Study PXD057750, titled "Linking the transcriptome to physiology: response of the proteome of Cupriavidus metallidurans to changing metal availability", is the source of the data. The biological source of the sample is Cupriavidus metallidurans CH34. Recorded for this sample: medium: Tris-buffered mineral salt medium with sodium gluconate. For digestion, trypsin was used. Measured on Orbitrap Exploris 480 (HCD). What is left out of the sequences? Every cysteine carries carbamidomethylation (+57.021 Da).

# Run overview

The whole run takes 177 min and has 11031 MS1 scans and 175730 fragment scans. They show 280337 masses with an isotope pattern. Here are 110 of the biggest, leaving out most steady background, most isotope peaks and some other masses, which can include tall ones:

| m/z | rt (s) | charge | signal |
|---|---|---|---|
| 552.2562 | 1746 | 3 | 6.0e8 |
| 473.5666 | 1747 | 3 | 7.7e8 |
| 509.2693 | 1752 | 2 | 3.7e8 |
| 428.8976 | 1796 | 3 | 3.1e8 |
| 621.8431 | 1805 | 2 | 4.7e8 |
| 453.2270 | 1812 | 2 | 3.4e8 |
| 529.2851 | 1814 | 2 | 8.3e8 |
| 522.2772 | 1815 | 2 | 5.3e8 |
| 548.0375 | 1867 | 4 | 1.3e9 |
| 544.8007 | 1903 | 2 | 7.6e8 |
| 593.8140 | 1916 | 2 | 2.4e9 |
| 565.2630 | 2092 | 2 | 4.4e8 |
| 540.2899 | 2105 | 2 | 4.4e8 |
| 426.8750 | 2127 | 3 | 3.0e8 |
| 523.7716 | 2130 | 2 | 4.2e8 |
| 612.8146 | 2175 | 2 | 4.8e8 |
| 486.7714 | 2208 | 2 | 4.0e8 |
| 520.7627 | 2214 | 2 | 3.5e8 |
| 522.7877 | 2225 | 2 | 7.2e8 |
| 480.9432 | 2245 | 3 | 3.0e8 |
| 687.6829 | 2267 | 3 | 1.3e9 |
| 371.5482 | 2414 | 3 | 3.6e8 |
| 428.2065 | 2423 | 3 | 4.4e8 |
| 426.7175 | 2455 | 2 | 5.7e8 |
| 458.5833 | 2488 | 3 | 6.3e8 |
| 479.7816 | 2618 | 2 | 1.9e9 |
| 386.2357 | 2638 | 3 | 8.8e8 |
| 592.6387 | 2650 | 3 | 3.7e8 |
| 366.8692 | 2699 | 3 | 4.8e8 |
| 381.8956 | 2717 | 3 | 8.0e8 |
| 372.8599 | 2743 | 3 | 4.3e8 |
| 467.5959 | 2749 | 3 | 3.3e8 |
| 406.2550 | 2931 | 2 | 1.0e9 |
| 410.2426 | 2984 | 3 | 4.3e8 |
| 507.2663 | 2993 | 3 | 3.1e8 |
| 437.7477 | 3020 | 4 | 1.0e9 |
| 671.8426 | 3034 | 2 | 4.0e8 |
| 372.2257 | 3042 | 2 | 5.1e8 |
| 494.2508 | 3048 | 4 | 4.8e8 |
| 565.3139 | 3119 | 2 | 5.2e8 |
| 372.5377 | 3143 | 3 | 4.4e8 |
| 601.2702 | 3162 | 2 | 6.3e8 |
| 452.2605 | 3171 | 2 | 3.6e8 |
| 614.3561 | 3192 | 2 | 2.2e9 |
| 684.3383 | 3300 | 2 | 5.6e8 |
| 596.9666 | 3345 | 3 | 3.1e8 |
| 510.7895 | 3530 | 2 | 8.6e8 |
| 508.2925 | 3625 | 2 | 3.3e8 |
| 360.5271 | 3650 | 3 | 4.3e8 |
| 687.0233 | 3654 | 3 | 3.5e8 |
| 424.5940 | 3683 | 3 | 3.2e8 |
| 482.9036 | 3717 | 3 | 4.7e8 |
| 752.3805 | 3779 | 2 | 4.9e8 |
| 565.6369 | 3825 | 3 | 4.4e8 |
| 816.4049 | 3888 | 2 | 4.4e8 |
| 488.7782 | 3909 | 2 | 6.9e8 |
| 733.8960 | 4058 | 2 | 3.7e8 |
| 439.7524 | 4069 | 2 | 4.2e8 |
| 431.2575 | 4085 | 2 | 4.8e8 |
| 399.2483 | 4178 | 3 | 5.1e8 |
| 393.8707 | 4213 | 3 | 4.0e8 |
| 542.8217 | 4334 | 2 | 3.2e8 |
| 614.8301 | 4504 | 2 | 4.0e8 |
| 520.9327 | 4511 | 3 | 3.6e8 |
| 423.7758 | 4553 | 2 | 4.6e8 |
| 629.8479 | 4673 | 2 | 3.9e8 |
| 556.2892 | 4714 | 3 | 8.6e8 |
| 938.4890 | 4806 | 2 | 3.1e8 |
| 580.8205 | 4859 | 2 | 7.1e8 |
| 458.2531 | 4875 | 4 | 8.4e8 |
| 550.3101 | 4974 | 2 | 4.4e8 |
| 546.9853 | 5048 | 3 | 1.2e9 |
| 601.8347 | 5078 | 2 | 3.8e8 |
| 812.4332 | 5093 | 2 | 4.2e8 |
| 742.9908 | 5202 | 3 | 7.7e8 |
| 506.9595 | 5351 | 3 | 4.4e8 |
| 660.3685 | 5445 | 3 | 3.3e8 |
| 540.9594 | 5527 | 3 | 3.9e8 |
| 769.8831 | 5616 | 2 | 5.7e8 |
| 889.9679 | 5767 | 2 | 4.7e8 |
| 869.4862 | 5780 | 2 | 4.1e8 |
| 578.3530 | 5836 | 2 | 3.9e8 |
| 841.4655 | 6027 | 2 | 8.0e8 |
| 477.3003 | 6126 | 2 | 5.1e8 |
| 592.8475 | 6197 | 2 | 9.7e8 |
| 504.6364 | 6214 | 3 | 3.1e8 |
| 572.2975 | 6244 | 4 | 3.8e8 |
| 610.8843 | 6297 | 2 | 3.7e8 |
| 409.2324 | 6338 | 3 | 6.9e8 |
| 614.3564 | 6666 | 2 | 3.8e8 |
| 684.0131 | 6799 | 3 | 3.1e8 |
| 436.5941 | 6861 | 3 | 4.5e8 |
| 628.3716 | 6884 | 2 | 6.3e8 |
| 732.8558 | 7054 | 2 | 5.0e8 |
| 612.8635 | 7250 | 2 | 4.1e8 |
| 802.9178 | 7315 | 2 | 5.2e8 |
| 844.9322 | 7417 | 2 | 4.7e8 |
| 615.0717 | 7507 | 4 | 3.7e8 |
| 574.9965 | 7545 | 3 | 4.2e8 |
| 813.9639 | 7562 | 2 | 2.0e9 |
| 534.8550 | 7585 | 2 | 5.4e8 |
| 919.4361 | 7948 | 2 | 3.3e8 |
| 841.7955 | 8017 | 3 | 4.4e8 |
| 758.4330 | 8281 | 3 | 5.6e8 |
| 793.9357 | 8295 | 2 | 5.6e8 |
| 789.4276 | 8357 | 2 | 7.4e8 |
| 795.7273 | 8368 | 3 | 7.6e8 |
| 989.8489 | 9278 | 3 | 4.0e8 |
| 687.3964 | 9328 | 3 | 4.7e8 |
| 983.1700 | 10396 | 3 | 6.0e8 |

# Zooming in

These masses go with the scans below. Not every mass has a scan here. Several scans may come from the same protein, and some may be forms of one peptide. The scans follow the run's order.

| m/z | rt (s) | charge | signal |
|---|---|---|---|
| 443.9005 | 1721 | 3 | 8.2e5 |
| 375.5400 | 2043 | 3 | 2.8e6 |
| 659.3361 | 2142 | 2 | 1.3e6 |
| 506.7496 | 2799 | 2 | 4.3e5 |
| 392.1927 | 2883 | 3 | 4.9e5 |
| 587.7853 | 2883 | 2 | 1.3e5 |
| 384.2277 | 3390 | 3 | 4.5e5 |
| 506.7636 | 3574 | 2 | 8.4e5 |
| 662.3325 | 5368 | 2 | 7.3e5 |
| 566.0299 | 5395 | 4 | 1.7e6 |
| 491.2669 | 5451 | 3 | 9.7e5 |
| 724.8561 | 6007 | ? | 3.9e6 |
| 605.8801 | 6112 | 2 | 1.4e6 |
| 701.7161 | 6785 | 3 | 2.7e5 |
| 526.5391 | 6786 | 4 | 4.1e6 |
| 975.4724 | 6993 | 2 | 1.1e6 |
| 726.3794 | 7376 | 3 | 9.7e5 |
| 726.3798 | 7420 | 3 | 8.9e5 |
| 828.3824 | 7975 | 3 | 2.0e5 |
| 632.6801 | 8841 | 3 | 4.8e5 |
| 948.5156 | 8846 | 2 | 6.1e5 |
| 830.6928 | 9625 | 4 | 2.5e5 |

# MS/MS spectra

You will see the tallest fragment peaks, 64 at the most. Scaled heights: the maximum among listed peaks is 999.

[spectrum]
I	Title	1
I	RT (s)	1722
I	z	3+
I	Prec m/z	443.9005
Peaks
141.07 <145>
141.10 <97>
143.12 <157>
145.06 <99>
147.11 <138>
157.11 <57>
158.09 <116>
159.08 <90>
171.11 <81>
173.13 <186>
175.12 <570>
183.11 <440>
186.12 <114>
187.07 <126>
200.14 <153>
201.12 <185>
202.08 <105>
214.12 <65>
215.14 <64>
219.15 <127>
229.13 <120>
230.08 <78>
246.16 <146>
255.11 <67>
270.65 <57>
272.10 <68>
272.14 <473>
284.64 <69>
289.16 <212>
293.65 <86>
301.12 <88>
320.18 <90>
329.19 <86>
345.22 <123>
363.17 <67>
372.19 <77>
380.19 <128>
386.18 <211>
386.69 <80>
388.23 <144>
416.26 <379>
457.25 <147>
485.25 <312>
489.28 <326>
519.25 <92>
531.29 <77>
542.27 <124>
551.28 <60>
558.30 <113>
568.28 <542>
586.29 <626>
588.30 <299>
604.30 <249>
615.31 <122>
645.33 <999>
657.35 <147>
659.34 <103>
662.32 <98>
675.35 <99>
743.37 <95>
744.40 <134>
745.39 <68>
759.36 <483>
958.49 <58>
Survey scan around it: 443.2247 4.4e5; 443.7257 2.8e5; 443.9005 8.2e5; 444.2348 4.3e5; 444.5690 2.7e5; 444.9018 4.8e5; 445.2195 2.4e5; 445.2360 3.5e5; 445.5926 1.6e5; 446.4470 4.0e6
Match: RN(deam)GGVTVGGDAVAR
Confidence: high
Assignments: 143.12 is int AV-CO; 157.11 is y1-H2O+; 158.09 is y1-NH3+; 159.08 is int DA-CO; 171.11 is int AV; 173.13 is int VT-CO; 175.12 is y1+; 183.11 is int VT-H2O; 187.07 is int DA; 201.12 is int VT; 214.12 is int GGV; 229.13 is y2-NH3+; 230.08 is int N(deam)GG; 246.16 is y2+; 272.14 is b2+; 284.64 is b6-H2O++; 293.65 is b6++; 301.12 is int GGDA; 345.22 is y3+; 386.18 is b4+; 416.26 is y4+; 457.25 is a5+; 485.25 is b5+; 531.29 is y5+; 558.30 is a6+; 568.28 is b6-H2O+; 586.29 is b6+; 588.30 is y6+; 645.33 is y7+; 744.40 is y8+

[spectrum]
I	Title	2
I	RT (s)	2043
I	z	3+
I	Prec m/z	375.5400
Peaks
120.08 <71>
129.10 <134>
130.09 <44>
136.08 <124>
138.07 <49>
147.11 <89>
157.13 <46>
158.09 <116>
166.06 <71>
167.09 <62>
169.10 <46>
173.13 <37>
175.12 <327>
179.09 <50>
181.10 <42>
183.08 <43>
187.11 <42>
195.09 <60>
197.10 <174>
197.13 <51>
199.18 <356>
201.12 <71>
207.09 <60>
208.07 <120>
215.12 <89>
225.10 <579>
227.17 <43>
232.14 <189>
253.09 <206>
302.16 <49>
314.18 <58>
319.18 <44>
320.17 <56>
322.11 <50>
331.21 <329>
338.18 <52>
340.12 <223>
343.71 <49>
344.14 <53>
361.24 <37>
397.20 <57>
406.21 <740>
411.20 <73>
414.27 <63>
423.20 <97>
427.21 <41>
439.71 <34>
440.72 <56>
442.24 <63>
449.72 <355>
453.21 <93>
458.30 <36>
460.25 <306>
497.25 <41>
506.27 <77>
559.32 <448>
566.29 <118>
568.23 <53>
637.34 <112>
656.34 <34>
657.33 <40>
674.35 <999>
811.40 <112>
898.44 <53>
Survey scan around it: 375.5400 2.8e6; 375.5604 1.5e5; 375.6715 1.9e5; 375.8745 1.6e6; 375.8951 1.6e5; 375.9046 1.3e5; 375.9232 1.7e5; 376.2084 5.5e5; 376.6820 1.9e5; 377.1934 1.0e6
Match: LLSHDVEVGR
Confidence: very high
Assignments: 158.09 is y1-NH3+; 173.13 is int LS-CO; 175.12 is y1+; 197.10 is int SH-CO; 199.18 is a2+; 201.12 is int LS; 207.09 is int SH-H2O; 215.12 is y2-NH3+; 225.10 is int SH; 227.17 is b2+; 232.14 is y2+; 253.09 is int HD; 314.18 is y3-NH3+; 320.17 is int LSH-H2O; 322.11 is int SHD-H2O; 331.21 is y3+; 338.18 is int LSH; 340.12 is int SHD; 344.14 is int DVE; 397.20 is y7-H2O++; 406.21 is y7++; 440.72 is y8-H2O++; 442.24 is y4-H2O+; 449.72 is y8++; 453.21 is int LSHD; 460.25 is y4+; 497.25 is y9-H2O++; 506.27 is y9++; 559.32 is y5+; 566.29 is b5+; 656.34 is y6-H2O+; 674.35 is y6+; 811.40 is y7+; 898.44 is y8+

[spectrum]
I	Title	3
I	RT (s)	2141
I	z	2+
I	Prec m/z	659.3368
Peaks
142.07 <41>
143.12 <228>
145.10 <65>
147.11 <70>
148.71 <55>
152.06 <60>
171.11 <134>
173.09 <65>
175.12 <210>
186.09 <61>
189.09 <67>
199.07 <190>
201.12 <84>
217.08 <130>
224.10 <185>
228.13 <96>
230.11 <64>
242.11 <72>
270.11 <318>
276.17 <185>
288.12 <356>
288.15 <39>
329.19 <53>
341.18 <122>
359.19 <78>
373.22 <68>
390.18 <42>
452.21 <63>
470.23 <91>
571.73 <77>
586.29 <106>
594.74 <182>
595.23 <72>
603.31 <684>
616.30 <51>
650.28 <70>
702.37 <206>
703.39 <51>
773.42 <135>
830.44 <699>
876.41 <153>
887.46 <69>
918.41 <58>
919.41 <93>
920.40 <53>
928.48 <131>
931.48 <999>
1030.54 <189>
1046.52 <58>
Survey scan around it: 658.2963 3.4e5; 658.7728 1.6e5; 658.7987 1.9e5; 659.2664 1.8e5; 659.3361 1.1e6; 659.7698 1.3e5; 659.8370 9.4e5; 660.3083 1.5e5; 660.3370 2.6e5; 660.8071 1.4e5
Match: ESAVTGAVPTETR
Confidence: very high
Assignments: 143.12 is int AV-CO; 171.11 is int AV; 175.12 is y1+; 189.09 is a2+; 199.07 is b2-H2O+; 201.12 is int VT; 217.08 is b2+; 228.13 is int GAV; 230.11 is int TGA; 270.11 is b3-H2O+; 276.17 is y2+; 288.12 is b3+; 359.19 is int SAVT; 470.23 is b5-H2O+; 586.29 is y5-NH3+; 603.31 is y5+; 702.37 is y6+; 773.42 is y7+; 830.44 is y8+; 931.48 is y9+

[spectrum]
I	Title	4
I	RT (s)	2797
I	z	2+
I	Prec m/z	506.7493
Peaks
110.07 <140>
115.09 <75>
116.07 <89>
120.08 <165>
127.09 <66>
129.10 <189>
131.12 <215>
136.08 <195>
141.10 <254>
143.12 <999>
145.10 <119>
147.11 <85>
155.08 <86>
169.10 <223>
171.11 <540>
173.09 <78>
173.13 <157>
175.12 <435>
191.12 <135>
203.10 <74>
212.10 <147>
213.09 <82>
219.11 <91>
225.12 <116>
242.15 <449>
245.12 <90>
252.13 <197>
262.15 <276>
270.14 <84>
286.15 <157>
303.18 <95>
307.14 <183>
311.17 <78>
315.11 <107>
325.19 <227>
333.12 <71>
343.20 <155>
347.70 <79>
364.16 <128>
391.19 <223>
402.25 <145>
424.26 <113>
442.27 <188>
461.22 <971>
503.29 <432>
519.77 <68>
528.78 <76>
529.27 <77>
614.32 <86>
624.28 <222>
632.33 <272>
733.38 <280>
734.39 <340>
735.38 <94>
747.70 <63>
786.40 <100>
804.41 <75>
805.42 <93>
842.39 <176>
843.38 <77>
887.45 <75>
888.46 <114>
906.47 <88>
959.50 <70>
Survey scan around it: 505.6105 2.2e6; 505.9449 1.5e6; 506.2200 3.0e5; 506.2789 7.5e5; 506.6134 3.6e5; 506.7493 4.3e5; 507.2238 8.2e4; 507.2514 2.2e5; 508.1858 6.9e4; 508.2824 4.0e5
Match: AVAFYPGCK
Confidence: very high
Assignments: 120.08 is imm. F; 129.10 is y1-H2O+; 136.08 is imm. Y; 143.12 is a2+; 147.11 is y1+; 171.11 is b2+; 242.15 is b3+; 307.14 is y2+; 364.16 is y3+; 461.22 is y4+; 624.28 is y5+; 842.39 is y7+

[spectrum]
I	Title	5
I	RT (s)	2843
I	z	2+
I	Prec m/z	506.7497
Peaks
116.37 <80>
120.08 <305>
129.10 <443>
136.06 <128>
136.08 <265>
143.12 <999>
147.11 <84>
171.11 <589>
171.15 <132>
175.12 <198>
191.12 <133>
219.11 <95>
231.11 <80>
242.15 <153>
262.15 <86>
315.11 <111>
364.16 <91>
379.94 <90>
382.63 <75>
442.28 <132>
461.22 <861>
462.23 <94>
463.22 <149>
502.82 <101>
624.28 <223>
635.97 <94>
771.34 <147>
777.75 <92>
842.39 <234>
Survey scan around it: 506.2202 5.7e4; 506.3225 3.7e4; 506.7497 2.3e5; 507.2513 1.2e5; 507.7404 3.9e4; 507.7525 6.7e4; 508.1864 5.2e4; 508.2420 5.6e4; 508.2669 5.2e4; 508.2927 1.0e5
The same precursor as scan 4. Shared peaks include scan 4's b2+, b3+, y1+, y3+, y4+, y5+ and y7+.
Match: AVAFYPGCK
Confidence: very high
Assignments: 120.08 is imm. F; 129.10 is y1-H2O+; 136.08 is imm. Y; 143.12 is a2+; 147.11 is y1+; 171.11 is b2+; 191.12 is int AF-CO; 219.11 is int AF; 231.11 is y4++; 242.15 is b3+; 315.11 is int PGC; 364.16 is y3+; 461.22 is y4+; 624.28 is y5+; 771.34 is y6+; 842.39 is y7+

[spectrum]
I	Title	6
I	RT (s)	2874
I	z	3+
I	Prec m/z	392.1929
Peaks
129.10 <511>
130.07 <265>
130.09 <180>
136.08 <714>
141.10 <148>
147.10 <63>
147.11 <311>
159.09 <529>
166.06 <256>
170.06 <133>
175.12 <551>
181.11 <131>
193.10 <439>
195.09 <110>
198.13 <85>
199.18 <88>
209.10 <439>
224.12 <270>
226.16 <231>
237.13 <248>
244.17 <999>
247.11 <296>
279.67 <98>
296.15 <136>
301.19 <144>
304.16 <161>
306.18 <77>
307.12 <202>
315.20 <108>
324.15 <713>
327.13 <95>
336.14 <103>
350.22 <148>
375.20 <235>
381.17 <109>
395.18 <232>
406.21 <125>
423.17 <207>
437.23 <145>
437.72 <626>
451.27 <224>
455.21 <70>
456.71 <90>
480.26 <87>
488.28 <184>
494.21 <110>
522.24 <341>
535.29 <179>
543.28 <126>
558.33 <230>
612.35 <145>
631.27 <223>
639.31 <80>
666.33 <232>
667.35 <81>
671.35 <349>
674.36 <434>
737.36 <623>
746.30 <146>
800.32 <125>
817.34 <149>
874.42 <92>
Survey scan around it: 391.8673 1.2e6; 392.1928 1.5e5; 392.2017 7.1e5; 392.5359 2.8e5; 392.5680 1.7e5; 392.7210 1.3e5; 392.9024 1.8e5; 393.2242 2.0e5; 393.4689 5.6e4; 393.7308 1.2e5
Match: EYAHWLAER
Confidence: high
Assignments: 136.08 is imm. Y; 159.09 is imm. W; 175.12 is y1+; 304.16 is y2+; 375.20 is y3+; 406.21 is y6++; 488.28 is y4+; 674.36 is y5+

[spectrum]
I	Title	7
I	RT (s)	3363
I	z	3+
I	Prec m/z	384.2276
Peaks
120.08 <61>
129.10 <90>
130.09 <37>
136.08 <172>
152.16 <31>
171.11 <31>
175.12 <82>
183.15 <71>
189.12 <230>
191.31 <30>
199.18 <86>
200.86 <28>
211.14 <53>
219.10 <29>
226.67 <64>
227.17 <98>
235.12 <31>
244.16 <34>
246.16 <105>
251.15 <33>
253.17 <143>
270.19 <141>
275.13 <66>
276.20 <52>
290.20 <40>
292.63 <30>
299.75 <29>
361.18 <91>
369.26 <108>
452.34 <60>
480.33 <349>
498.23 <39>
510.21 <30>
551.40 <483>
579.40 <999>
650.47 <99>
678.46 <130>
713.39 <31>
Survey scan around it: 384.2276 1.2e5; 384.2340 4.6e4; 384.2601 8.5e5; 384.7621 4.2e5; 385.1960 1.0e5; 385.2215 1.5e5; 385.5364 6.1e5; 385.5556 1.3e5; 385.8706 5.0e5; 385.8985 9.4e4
Match: IRVPNPIDAR
Confidence: very high
Assignments: 175.12 is y1+; 246.16 is y2+; 253.17 is b2-NH3+; 270.19 is b2+; 361.18 is y3+; 369.26 is b3+

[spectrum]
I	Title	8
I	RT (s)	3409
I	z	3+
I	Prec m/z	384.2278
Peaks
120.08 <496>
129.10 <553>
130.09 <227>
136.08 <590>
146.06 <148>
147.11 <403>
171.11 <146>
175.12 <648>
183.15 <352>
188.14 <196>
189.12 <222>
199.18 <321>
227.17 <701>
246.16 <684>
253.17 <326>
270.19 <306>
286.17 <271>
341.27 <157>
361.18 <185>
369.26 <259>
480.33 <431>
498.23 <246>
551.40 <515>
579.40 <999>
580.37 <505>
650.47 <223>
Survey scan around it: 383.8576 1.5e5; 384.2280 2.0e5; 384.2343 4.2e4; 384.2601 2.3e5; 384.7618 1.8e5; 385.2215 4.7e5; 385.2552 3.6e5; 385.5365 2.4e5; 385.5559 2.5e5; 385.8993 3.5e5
Same precursor as scan 7. Recurring here: that scan's b2+, b3+, y1+, y2+ and y3+.
Match: IRVPNPIDAR
Confidence: very high
Assignments: 175.12 is y1+; 246.16 is y2+; 253.17 is b2-NH3+; 270.19 is b2+; 286.17 is y5++; 341.27 is a3+; 361.18 is y3+; 369.26 is b3+; 580.37 is b5+

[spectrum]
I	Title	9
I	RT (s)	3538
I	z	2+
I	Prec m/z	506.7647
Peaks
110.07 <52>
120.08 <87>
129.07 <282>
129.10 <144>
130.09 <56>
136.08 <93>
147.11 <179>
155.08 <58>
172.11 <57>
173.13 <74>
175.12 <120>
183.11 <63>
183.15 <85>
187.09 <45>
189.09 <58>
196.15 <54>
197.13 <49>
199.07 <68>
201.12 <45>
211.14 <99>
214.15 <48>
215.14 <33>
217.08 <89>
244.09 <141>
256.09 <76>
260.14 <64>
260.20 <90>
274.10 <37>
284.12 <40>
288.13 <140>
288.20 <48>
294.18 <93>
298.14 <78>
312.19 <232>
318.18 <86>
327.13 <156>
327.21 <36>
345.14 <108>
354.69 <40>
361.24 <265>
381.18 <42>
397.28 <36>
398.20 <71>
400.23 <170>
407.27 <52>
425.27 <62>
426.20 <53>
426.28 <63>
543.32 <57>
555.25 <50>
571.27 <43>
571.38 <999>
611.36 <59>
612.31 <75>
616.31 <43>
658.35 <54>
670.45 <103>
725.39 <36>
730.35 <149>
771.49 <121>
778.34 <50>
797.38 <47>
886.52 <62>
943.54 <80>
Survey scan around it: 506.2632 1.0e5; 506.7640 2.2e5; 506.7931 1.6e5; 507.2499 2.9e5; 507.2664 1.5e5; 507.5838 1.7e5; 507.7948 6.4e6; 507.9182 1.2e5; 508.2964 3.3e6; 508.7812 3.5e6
Match: TWLPDPQR
Confidence: low
Assignments: 175.12 is y1+; 260.14 is a2+; 288.13 is b2+; 298.14 is y5-NH3++; 354.69 is y6-NH3++; 400.23 is y3+; 612.31 is y5+; 725.39 is y6+

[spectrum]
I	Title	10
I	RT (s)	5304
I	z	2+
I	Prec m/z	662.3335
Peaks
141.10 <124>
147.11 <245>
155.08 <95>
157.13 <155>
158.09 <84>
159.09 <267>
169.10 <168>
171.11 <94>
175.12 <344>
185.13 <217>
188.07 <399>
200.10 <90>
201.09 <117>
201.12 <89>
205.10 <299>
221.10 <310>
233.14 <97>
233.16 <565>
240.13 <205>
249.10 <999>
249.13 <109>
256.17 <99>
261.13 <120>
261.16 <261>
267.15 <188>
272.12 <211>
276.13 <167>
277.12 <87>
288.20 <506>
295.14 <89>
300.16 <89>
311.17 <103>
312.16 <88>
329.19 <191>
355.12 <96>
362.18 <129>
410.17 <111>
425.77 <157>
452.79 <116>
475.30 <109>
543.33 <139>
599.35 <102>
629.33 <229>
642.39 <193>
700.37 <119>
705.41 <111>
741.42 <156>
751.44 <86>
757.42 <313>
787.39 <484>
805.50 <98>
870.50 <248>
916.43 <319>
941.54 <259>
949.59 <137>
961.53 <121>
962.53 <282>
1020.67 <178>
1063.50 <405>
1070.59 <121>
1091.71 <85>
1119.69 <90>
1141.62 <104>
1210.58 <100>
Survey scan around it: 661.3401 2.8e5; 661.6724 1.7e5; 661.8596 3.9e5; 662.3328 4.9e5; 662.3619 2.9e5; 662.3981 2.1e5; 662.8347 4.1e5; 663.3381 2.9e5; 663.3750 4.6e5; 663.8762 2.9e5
Match: IFFESAPEDLR
Confidence: very high
Assignments: 158.09 is y1-NH3+; 175.12 is y1+; 233.16 is a2+; 261.16 is b2+; 288.20 is y2+; 629.33 is y5+; 700.37 is y6+; 787.39 is y7+; 916.43 is y8+; 1063.50 is y9+; 1210.58 is y10+

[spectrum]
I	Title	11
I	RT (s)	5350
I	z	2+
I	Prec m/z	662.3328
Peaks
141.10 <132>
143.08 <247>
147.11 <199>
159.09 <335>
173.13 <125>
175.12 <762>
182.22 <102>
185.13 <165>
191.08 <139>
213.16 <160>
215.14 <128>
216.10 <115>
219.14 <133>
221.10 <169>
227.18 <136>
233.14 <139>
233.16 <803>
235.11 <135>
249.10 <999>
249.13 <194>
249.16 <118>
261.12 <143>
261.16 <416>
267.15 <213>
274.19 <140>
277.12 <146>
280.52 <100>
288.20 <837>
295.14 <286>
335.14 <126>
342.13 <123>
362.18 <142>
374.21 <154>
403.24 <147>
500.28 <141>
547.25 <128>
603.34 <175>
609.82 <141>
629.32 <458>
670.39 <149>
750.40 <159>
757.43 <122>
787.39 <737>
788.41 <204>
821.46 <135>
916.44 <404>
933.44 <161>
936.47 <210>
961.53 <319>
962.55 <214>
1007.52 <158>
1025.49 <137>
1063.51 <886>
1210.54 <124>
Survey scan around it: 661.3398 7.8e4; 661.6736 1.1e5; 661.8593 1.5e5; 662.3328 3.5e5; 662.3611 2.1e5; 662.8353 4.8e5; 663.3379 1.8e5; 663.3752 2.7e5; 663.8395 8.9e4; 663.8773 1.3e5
The same precursor as scan 10. The peaks in common include scan 10's b2+, y1+, y2+, y5+, y7+, y8+ and y9+.
Match: IFFESAPEDLR
Confidence: very high
Assignments: 175.12 is y1+; 233.16 is a2+; 261.16 is b2+; 267.15 is int FF-CO; 277.12 is int FE; 288.20 is y2+; 295.14 is int FF; 342.13 is int PED; 403.24 is y3+; 629.32 is y5+; 787.39 is y7+; 916.44 is y8+; 1063.51 is y9+

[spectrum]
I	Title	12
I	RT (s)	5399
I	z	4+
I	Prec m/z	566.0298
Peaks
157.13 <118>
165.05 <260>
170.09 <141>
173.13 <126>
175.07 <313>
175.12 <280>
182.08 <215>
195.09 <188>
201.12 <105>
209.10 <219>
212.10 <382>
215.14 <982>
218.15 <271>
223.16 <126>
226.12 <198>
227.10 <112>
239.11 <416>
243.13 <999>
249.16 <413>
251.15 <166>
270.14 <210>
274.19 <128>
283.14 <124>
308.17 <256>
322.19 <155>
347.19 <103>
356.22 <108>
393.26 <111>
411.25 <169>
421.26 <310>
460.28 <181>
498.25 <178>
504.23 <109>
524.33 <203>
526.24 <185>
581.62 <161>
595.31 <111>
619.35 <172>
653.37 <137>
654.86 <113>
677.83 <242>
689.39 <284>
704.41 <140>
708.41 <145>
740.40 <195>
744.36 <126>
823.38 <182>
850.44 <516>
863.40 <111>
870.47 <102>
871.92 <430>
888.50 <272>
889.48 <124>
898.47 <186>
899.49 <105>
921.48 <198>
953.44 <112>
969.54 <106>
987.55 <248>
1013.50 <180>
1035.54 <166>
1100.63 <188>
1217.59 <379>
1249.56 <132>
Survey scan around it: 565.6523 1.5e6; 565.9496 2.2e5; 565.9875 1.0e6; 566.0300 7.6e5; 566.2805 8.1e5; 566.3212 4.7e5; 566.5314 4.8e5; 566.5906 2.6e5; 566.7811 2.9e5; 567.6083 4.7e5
Match: LEIYPGAYHGFDGTSELHVR
Confidence: very high
Assignments: 175.12 is y1+; 215.14 is a2+; 226.12 is int PGA; 243.13 is b2+; 274.19 is y2+; 356.22 is b3+; 411.25 is y3+; 498.25 is y9-H2O++; 524.33 is y4+; 526.24 is int PGAYH; 581.62 is y16+++; 653.37 is y5+; 677.83 is y12++; 740.40 is y6+; 823.38 is y15++; 863.40 is y16-NH3++; 871.92 is y16++; 898.47 is y8+; 953.44 is y17++; 1013.50 is y9+; 1217.59 is y11+
Further peaks fit a co-eluting peptide: SSLVAHLVAQTQLEAK (3+, m/z 565.65): 175.07 is b2+; 218.15 is y2+; 347.19 is y3+; 460.28 is y4+; 595.31 is b6+; 708.41 is b7+; 987.55 is y9+; 1100.63 is y10+

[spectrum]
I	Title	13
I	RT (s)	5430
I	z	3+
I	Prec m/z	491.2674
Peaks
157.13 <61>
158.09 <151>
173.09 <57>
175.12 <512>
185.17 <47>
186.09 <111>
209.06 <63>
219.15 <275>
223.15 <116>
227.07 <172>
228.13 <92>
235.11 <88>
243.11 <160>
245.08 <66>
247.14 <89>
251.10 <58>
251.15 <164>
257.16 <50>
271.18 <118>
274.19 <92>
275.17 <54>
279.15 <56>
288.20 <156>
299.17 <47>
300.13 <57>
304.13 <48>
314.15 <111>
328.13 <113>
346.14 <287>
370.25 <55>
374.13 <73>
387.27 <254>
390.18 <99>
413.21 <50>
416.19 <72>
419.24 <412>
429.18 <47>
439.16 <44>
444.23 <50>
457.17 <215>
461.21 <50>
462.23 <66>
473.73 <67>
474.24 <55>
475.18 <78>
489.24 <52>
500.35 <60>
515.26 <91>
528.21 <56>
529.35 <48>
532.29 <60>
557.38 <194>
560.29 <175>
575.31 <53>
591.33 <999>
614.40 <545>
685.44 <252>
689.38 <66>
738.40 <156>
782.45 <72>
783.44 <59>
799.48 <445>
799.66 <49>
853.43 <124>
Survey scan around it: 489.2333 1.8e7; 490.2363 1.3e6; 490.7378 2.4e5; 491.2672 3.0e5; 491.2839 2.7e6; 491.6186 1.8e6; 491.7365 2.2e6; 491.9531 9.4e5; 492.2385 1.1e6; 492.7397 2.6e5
Match: YGHVAAALCALGLR
Confidence: high
Assignments: 158.09 is y1-NH3+; 175.12 is y1+; 271.18 is y2-NH3+; 288.20 is y2+; 529.35 is y5+; 689.38 is y6+
Further peaks fit a co-eluting peptide: VFGGQAINAGGIIVR (3+, m/z 491.28): 247.14 is b2+; 274.19 is y2+; 387.27 is y3+; 489.24 is b5+; 500.35 is y4+; 557.38 is y5+; 560.29 is b6+; 614.40 is y6+; 685.44 is y7+; 799.48 is y8+

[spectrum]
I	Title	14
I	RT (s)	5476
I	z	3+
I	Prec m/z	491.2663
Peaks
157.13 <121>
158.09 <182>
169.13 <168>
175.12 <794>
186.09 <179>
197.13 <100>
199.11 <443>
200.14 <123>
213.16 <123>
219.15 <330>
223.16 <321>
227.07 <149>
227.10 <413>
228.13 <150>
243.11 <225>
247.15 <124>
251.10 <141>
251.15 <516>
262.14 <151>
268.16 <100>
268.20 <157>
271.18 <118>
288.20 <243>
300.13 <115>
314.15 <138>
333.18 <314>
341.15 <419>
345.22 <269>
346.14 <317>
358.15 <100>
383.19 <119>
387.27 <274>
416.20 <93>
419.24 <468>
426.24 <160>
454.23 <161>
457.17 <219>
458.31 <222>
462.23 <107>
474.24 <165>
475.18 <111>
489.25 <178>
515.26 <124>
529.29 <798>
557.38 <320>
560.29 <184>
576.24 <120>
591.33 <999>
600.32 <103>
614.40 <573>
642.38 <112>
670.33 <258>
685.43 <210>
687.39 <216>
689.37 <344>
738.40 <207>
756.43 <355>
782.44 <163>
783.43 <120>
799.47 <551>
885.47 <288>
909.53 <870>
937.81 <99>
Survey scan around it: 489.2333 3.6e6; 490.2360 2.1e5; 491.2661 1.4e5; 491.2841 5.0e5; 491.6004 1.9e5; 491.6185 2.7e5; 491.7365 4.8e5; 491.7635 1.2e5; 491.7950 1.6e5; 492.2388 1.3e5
The same precursor as scan 13. Recurring here: that scan's y1+, y2+ and y6+.
Match: YGHVAAALCALGLR
Confidence: very high
Assignments: 158.09 is y1-NH3+; 175.12 is y1+; 271.18 is y2-NH3+; 288.20 is y2+; 345.22 is y3+; 358.15 is b3+; 458.31 is y4+; 670.33 is b7+; 689.37 is y6+

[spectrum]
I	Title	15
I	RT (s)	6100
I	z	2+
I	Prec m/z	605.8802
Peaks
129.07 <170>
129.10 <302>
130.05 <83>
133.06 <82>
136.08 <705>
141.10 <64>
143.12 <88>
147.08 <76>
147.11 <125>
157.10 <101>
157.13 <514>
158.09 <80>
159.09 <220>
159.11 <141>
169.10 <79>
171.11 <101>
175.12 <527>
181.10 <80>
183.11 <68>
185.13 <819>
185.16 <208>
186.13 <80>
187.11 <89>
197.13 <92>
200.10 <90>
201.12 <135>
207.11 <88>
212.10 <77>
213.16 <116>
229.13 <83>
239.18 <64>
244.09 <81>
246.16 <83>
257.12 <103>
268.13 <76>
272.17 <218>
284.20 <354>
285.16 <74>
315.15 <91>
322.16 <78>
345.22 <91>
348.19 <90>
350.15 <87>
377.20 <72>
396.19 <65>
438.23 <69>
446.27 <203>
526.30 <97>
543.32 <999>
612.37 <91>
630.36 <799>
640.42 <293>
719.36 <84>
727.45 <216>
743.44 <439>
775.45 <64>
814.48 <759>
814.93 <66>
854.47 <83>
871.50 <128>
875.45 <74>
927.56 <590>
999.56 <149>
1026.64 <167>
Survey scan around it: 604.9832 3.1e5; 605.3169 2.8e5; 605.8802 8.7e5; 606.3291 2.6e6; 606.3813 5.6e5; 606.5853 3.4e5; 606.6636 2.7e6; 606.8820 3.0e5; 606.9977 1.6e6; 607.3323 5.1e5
Match: ALVLSSPALALR
Confidence: very high
Assignments: 157.13 is a2+; 158.09 is y1-NH3+; 175.12 is y1+; 185.13 is b2+; 284.20 is b3+; 640.42 is y6+; 727.45 is y7+; 814.48 is y8+; 927.56 is y9+; 1026.64 is y10+
Further peaks fit a co-eluting peptide: LAYWQGVGAQLSPTVAR (3+, m/z 606.33): 246.16 is y2+; 345.22 is y3+; 348.19 is b3+; 446.27 is y4+; 543.32 is y5+; 630.36 is y6+; 719.36 is b6+; 743.44 is y7+; 871.50 is y8+; 999.56 is y10+

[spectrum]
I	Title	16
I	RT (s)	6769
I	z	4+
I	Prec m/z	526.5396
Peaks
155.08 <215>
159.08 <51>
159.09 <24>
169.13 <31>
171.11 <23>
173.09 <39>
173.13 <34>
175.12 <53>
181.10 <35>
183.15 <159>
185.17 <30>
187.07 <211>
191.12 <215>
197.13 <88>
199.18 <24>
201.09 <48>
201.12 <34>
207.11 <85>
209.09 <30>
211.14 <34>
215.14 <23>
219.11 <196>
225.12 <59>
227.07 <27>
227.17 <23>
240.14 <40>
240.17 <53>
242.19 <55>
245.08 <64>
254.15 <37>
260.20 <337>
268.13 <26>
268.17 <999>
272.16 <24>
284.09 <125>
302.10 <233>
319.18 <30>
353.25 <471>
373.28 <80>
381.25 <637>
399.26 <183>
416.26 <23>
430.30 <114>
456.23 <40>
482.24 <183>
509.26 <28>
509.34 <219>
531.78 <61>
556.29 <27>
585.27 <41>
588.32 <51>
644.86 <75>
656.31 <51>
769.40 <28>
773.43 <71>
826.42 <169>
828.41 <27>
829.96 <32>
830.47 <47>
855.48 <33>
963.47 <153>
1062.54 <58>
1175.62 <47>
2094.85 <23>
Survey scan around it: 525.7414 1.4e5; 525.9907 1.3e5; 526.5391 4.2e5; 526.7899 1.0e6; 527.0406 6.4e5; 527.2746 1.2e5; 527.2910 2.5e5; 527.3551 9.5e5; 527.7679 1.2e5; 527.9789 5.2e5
Match: FAEPLGTVLLVHGLAEHSGR
Confidence: very high
Assignments: 175.12 is y1+; 191.12 is a2+; 219.11 is b2+; 268.17 is int PLG; 319.18 is y3+; 456.23 is y4+; 482.24 is y9++; 531.78 is y10++; 585.27 is y5+; 588.32 is y11++; 644.86 is y12++; 656.31 is y6+; 769.40 is y7+; 773.43 is y15++; 826.42 is y8+; 829.96 is y16++; 830.47 is y16++ isotope; 963.47 is y9+; 1062.54 is y10+; 1175.62 is y11+

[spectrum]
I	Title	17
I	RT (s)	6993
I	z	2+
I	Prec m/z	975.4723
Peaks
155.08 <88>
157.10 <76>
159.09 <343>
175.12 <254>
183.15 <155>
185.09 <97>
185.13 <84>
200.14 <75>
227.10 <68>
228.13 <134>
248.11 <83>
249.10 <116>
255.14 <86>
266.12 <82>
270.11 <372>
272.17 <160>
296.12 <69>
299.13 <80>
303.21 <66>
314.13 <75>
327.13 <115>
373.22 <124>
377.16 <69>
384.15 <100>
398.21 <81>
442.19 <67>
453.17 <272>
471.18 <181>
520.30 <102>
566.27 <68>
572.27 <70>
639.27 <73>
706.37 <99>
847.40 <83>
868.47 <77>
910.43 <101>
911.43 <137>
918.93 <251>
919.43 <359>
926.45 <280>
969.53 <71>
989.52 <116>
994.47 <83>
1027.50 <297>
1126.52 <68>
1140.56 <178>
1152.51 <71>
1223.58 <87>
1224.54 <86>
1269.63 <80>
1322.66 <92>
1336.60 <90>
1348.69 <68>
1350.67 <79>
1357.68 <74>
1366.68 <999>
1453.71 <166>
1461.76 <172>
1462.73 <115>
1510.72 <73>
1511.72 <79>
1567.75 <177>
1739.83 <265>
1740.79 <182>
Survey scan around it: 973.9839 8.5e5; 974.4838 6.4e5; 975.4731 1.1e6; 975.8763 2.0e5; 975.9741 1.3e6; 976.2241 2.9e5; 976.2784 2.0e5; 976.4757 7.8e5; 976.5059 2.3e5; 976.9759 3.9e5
Match: IPGDGGSPELTGYWFTPR
Confidence: very high
Assignments: 155.08 is int PG; 157.10 is int SP-CO; 159.09 is imm. W; 175.12 is y1+; 183.15 is a2+; 185.09 is int SP; 227.10 is int PE; 255.14 is y2-NH3+; 270.11 is int PGD; 272.17 is y2+; 296.12 is int SPE-H2O; 299.13 is int GGSP; 314.13 is int SPE; 327.13 is int PGDG; 373.22 is y3+; 384.15 is int PGDGG; 706.37 is y5+; 910.43 is y17-NH3++; 918.93 is y17++; 919.43 is y17++ isotope; 926.45 is y7+; 1027.50 is y8+; 1269.63 is y10+; 1348.69 is y11-H2O+; 1366.68 is y11+; 1453.71 is y12+; 1510.72 is y13+; 1511.72 is y13+ isotope; 1567.75 is y14+

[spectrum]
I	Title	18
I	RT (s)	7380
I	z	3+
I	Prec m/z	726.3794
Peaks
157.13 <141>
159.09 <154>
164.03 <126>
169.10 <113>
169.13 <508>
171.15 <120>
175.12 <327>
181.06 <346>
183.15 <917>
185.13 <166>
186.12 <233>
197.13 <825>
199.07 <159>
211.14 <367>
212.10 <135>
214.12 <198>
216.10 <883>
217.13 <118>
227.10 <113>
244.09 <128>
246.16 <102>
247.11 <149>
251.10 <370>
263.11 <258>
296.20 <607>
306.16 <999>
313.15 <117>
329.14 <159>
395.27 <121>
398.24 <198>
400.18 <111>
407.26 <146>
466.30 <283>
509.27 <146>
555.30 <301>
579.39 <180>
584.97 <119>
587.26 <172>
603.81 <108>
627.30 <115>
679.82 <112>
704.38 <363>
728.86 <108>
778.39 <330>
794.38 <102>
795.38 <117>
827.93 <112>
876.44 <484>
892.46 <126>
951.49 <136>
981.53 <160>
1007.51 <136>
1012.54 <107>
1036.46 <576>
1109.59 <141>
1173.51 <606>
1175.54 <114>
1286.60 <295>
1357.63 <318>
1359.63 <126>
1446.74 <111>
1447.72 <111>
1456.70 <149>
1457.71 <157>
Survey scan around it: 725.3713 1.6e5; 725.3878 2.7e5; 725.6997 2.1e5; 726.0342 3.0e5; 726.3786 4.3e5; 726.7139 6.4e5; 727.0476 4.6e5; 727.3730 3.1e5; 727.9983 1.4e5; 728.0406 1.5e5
Match: SQPLPVVVALHGCN(deam)GLIDMR
Confidence: very high
Assignments: 175.12 is y1+; 199.07 is b2-NH3+; 216.10 is b2+; 296.20 is int PVV; 306.16 is y2+; 313.15 is b3+; 407.26 is int PLPV; 466.30 is int PVVVA; 579.39 is int PVVVAL; 587.26 is y10++; 704.38 is y6+; 728.86 is y13++; 778.39 is y14++; 827.93 is y15++; 876.44 is y16++; 981.53 is y18++; 1036.46 is y9+; 1173.51 is y10+; 1286.60 is y11+; 1357.63 is y12+; 1456.70 is y13+; 1457.71 is y13+ isotope

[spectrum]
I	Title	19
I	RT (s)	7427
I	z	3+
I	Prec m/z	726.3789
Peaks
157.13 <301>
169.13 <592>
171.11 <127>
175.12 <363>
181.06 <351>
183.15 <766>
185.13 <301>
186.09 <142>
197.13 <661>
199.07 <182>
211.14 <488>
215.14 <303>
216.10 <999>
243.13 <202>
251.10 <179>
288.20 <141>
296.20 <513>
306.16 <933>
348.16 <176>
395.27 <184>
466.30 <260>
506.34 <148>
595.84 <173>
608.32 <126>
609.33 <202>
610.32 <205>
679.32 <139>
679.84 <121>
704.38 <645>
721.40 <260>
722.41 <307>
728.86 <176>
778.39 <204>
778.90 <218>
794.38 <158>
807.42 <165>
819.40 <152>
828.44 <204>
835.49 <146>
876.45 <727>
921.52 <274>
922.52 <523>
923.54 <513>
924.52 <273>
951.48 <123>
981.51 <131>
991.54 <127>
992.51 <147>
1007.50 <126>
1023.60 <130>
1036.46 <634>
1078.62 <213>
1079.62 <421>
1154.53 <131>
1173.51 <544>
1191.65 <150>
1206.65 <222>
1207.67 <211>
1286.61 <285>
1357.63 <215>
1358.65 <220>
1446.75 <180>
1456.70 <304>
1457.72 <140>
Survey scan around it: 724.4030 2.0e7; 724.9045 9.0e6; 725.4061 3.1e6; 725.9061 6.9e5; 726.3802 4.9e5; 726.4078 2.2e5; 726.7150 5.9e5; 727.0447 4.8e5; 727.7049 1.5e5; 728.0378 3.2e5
Same precursor as scan 18. Recurring here: scan 18's y10+, y11+, y12+, y13+, y13++, y14++, y16++ and y18++.
Match: SQPLPVVVALHGCN(deam)GLIDMR
Confidence: very high
Assignments: 175.12 is y1+; 199.07 is b2-NH3+; 216.10 is b2+; 296.20 is int PVV; 306.16 is y2+; 395.27 is int PVVV; 466.30 is int PVVVA; 679.32 is y12++; 704.38 is y6+; 728.86 is y13++; 778.39 is y14++; 778.90 is y14++ isotope; 819.40 is y7+; 876.45 is y16++; 981.51 is y18++; 1036.46 is y9+; 1173.51 is y10+; 1286.61 is y11+; 1357.63 is y12+; 1456.70 is y13+

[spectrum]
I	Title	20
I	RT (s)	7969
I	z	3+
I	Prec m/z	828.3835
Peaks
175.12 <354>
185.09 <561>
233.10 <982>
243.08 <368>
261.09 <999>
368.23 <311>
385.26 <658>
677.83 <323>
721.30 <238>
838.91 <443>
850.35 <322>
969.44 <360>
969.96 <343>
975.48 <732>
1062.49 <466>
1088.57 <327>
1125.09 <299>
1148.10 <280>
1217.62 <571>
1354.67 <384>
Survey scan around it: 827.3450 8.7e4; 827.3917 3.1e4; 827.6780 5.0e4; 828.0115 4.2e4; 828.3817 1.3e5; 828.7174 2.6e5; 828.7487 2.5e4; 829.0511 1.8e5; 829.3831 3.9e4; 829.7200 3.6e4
Match: EMVWFDTGYHEIFNEAEPLR
Confidence: high
Assignments: 175.12 is y1+; 233.10 is a2+; 243.08 is b2-H2O+; 261.09 is b2+; 368.23 is y3-NH3+; 385.26 is y3+; 677.83 is y11++; 969.44 is y16++; 975.48 is y8+; 1062.49 is y17++; 1088.57 is y9+; 1217.62 is y10+; 1354.67 is y11+

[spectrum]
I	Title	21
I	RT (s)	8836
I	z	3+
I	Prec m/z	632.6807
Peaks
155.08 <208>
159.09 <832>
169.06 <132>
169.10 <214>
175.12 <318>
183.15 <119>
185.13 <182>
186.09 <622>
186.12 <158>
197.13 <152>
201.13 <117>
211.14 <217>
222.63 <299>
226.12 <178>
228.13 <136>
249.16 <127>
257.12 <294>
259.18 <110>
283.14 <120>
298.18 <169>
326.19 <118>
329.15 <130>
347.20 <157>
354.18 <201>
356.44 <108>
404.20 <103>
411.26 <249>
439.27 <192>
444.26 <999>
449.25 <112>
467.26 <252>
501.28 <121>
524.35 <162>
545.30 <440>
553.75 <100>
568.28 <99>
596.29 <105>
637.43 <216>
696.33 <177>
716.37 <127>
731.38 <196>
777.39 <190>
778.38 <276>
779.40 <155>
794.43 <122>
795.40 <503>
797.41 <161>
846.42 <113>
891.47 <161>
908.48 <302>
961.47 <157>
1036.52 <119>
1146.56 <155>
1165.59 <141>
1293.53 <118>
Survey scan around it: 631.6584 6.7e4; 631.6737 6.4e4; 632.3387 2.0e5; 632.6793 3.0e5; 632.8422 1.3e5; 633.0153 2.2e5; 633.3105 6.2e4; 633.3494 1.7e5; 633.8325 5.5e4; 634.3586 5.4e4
Match: SPLLLLIGGADDWTPATR
Confidence: very high
Assignments: 159.09 is imm. W; 175.12 is y1+; 186.09 is int GGA; 222.63 is y4++; 228.13 is int IGG; 298.18 is b3+; 347.20 is y3+; 411.26 is b4+; 444.26 is y4+; 524.35 is b5+; 545.30 is y5+; 637.43 is b6+; 731.38 is y6+; 846.42 is y7+

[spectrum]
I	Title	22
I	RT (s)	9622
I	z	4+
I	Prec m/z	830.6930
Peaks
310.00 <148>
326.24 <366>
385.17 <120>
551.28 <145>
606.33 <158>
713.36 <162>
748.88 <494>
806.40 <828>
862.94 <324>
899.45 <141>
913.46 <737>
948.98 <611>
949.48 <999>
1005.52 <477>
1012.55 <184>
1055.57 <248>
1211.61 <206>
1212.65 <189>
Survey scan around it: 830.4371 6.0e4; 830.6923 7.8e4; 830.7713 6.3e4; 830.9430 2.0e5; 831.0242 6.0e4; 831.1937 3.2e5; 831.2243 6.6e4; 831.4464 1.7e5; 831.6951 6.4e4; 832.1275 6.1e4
Match: IVLLGWSN(deam)GAQAVLATIDASRPWPGGTPTVDR
Confidence: high
Assignments: 326.24 is b3+; 713.36 is y13++; 748.88 is y14++; 806.40 is y15++; 862.94 is y16++; 899.45 is y9+; 913.46 is y17++; 948.98 is y18++; 949.48 is y18++ isotope; 1005.52 is y19++; 1012.55 is b10+

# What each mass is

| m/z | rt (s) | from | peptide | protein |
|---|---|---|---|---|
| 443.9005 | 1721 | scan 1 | RN(deam)GGVTVGGDAVAR | Dienelactone hydrolase or related enzyme (Q1LSE3) |
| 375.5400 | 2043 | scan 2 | LLSHDVEVGR | pldB |
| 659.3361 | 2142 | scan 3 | ESAVTGAVPTETR | pldB |
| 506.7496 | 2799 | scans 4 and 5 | AVAFYPGCK | Dienelactone hydrolase or related enzyme (Q1LSE3) |
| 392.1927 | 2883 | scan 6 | EYAHWLAER | Dienelactone hydrolase or related enzyme (Q1LSE3) |
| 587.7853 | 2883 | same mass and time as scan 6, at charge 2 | EYAHWLAER | Dienelactone hydrolase or related enzyme (Q1LSE3) |
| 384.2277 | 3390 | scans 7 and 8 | IRVPNPIDAR | pldB |
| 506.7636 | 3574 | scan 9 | TWLPDPQR (uncertain) | pldB, if the peptide is right |
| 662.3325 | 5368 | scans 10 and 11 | IFFESAPEDLR | pldB |
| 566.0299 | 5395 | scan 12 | LEIYPGAYHGFDGTSELHVR | Dienelactone hydrolase or related enzyme (Q1LSE3) |
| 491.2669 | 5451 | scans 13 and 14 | YGHVAAALCALGLR | pldB |
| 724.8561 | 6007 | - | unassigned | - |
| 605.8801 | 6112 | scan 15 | ALVLSSPALALR | pldB |
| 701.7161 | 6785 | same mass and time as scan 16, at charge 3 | FAEPLGTVLLVHGLAEHSGR | pldB |
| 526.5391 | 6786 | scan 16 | FAEPLGTVLLVHGLAEHSGR | pldB |
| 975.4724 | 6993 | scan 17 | IPGDGGSPELTGYWFTPR | Dienelactone hydrolase or related enzyme (Q1LSE3) |
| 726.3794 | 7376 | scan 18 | SQPLPVVVALHGCN(deam)GLIDMR | Dienelactone hydrolase or related enzyme (Q1LSE3) |
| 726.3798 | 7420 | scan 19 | SQPLPVVVALHGCN(deam)GLIDMR | Dienelactone hydrolase or related enzyme (Q1LSE3) |
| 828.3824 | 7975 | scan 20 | EMVWFDTGYHEIFNEAEPLR | pldB |
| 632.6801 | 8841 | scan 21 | SPLLLLIGGADDWTPATR | Dienelactone hydrolase or related enzyme (Q1LSE3) |
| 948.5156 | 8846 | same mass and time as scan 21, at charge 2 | SPLLLLIGGADDWTPATR | Dienelactone hydrolase or related enzyme (Q1LSE3) |
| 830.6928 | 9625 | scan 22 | IVLLGWSN(deam)GAQAVLATIDASRPWPGGTPTVDR | Dienelactone hydrolase or related enzyme (Q1LSE3) |

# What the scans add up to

- Scans 1, 4, 5, 6, 12, 17, 18, 19, 21 and 22: 8 peptides of Dienelactone hydrolase or related enzyme (Rmet_0047, Q1LSE3). These scans cover residues 80-97, 104-123, 148-156, 212-252, 264-281, 300-319 and 327-340 of its 356 residues.
- Scans 2, 3, 7, 8, 10, 11, 13, 14, 15, 16 and 20: 8 peptides of Lysophospholipase (pldB, Q1LHI2). These scans cover residues 11-23, 44-77, 146-157, 176-195 and 251-281 of its 302 residues. Scan 9 may belong here too.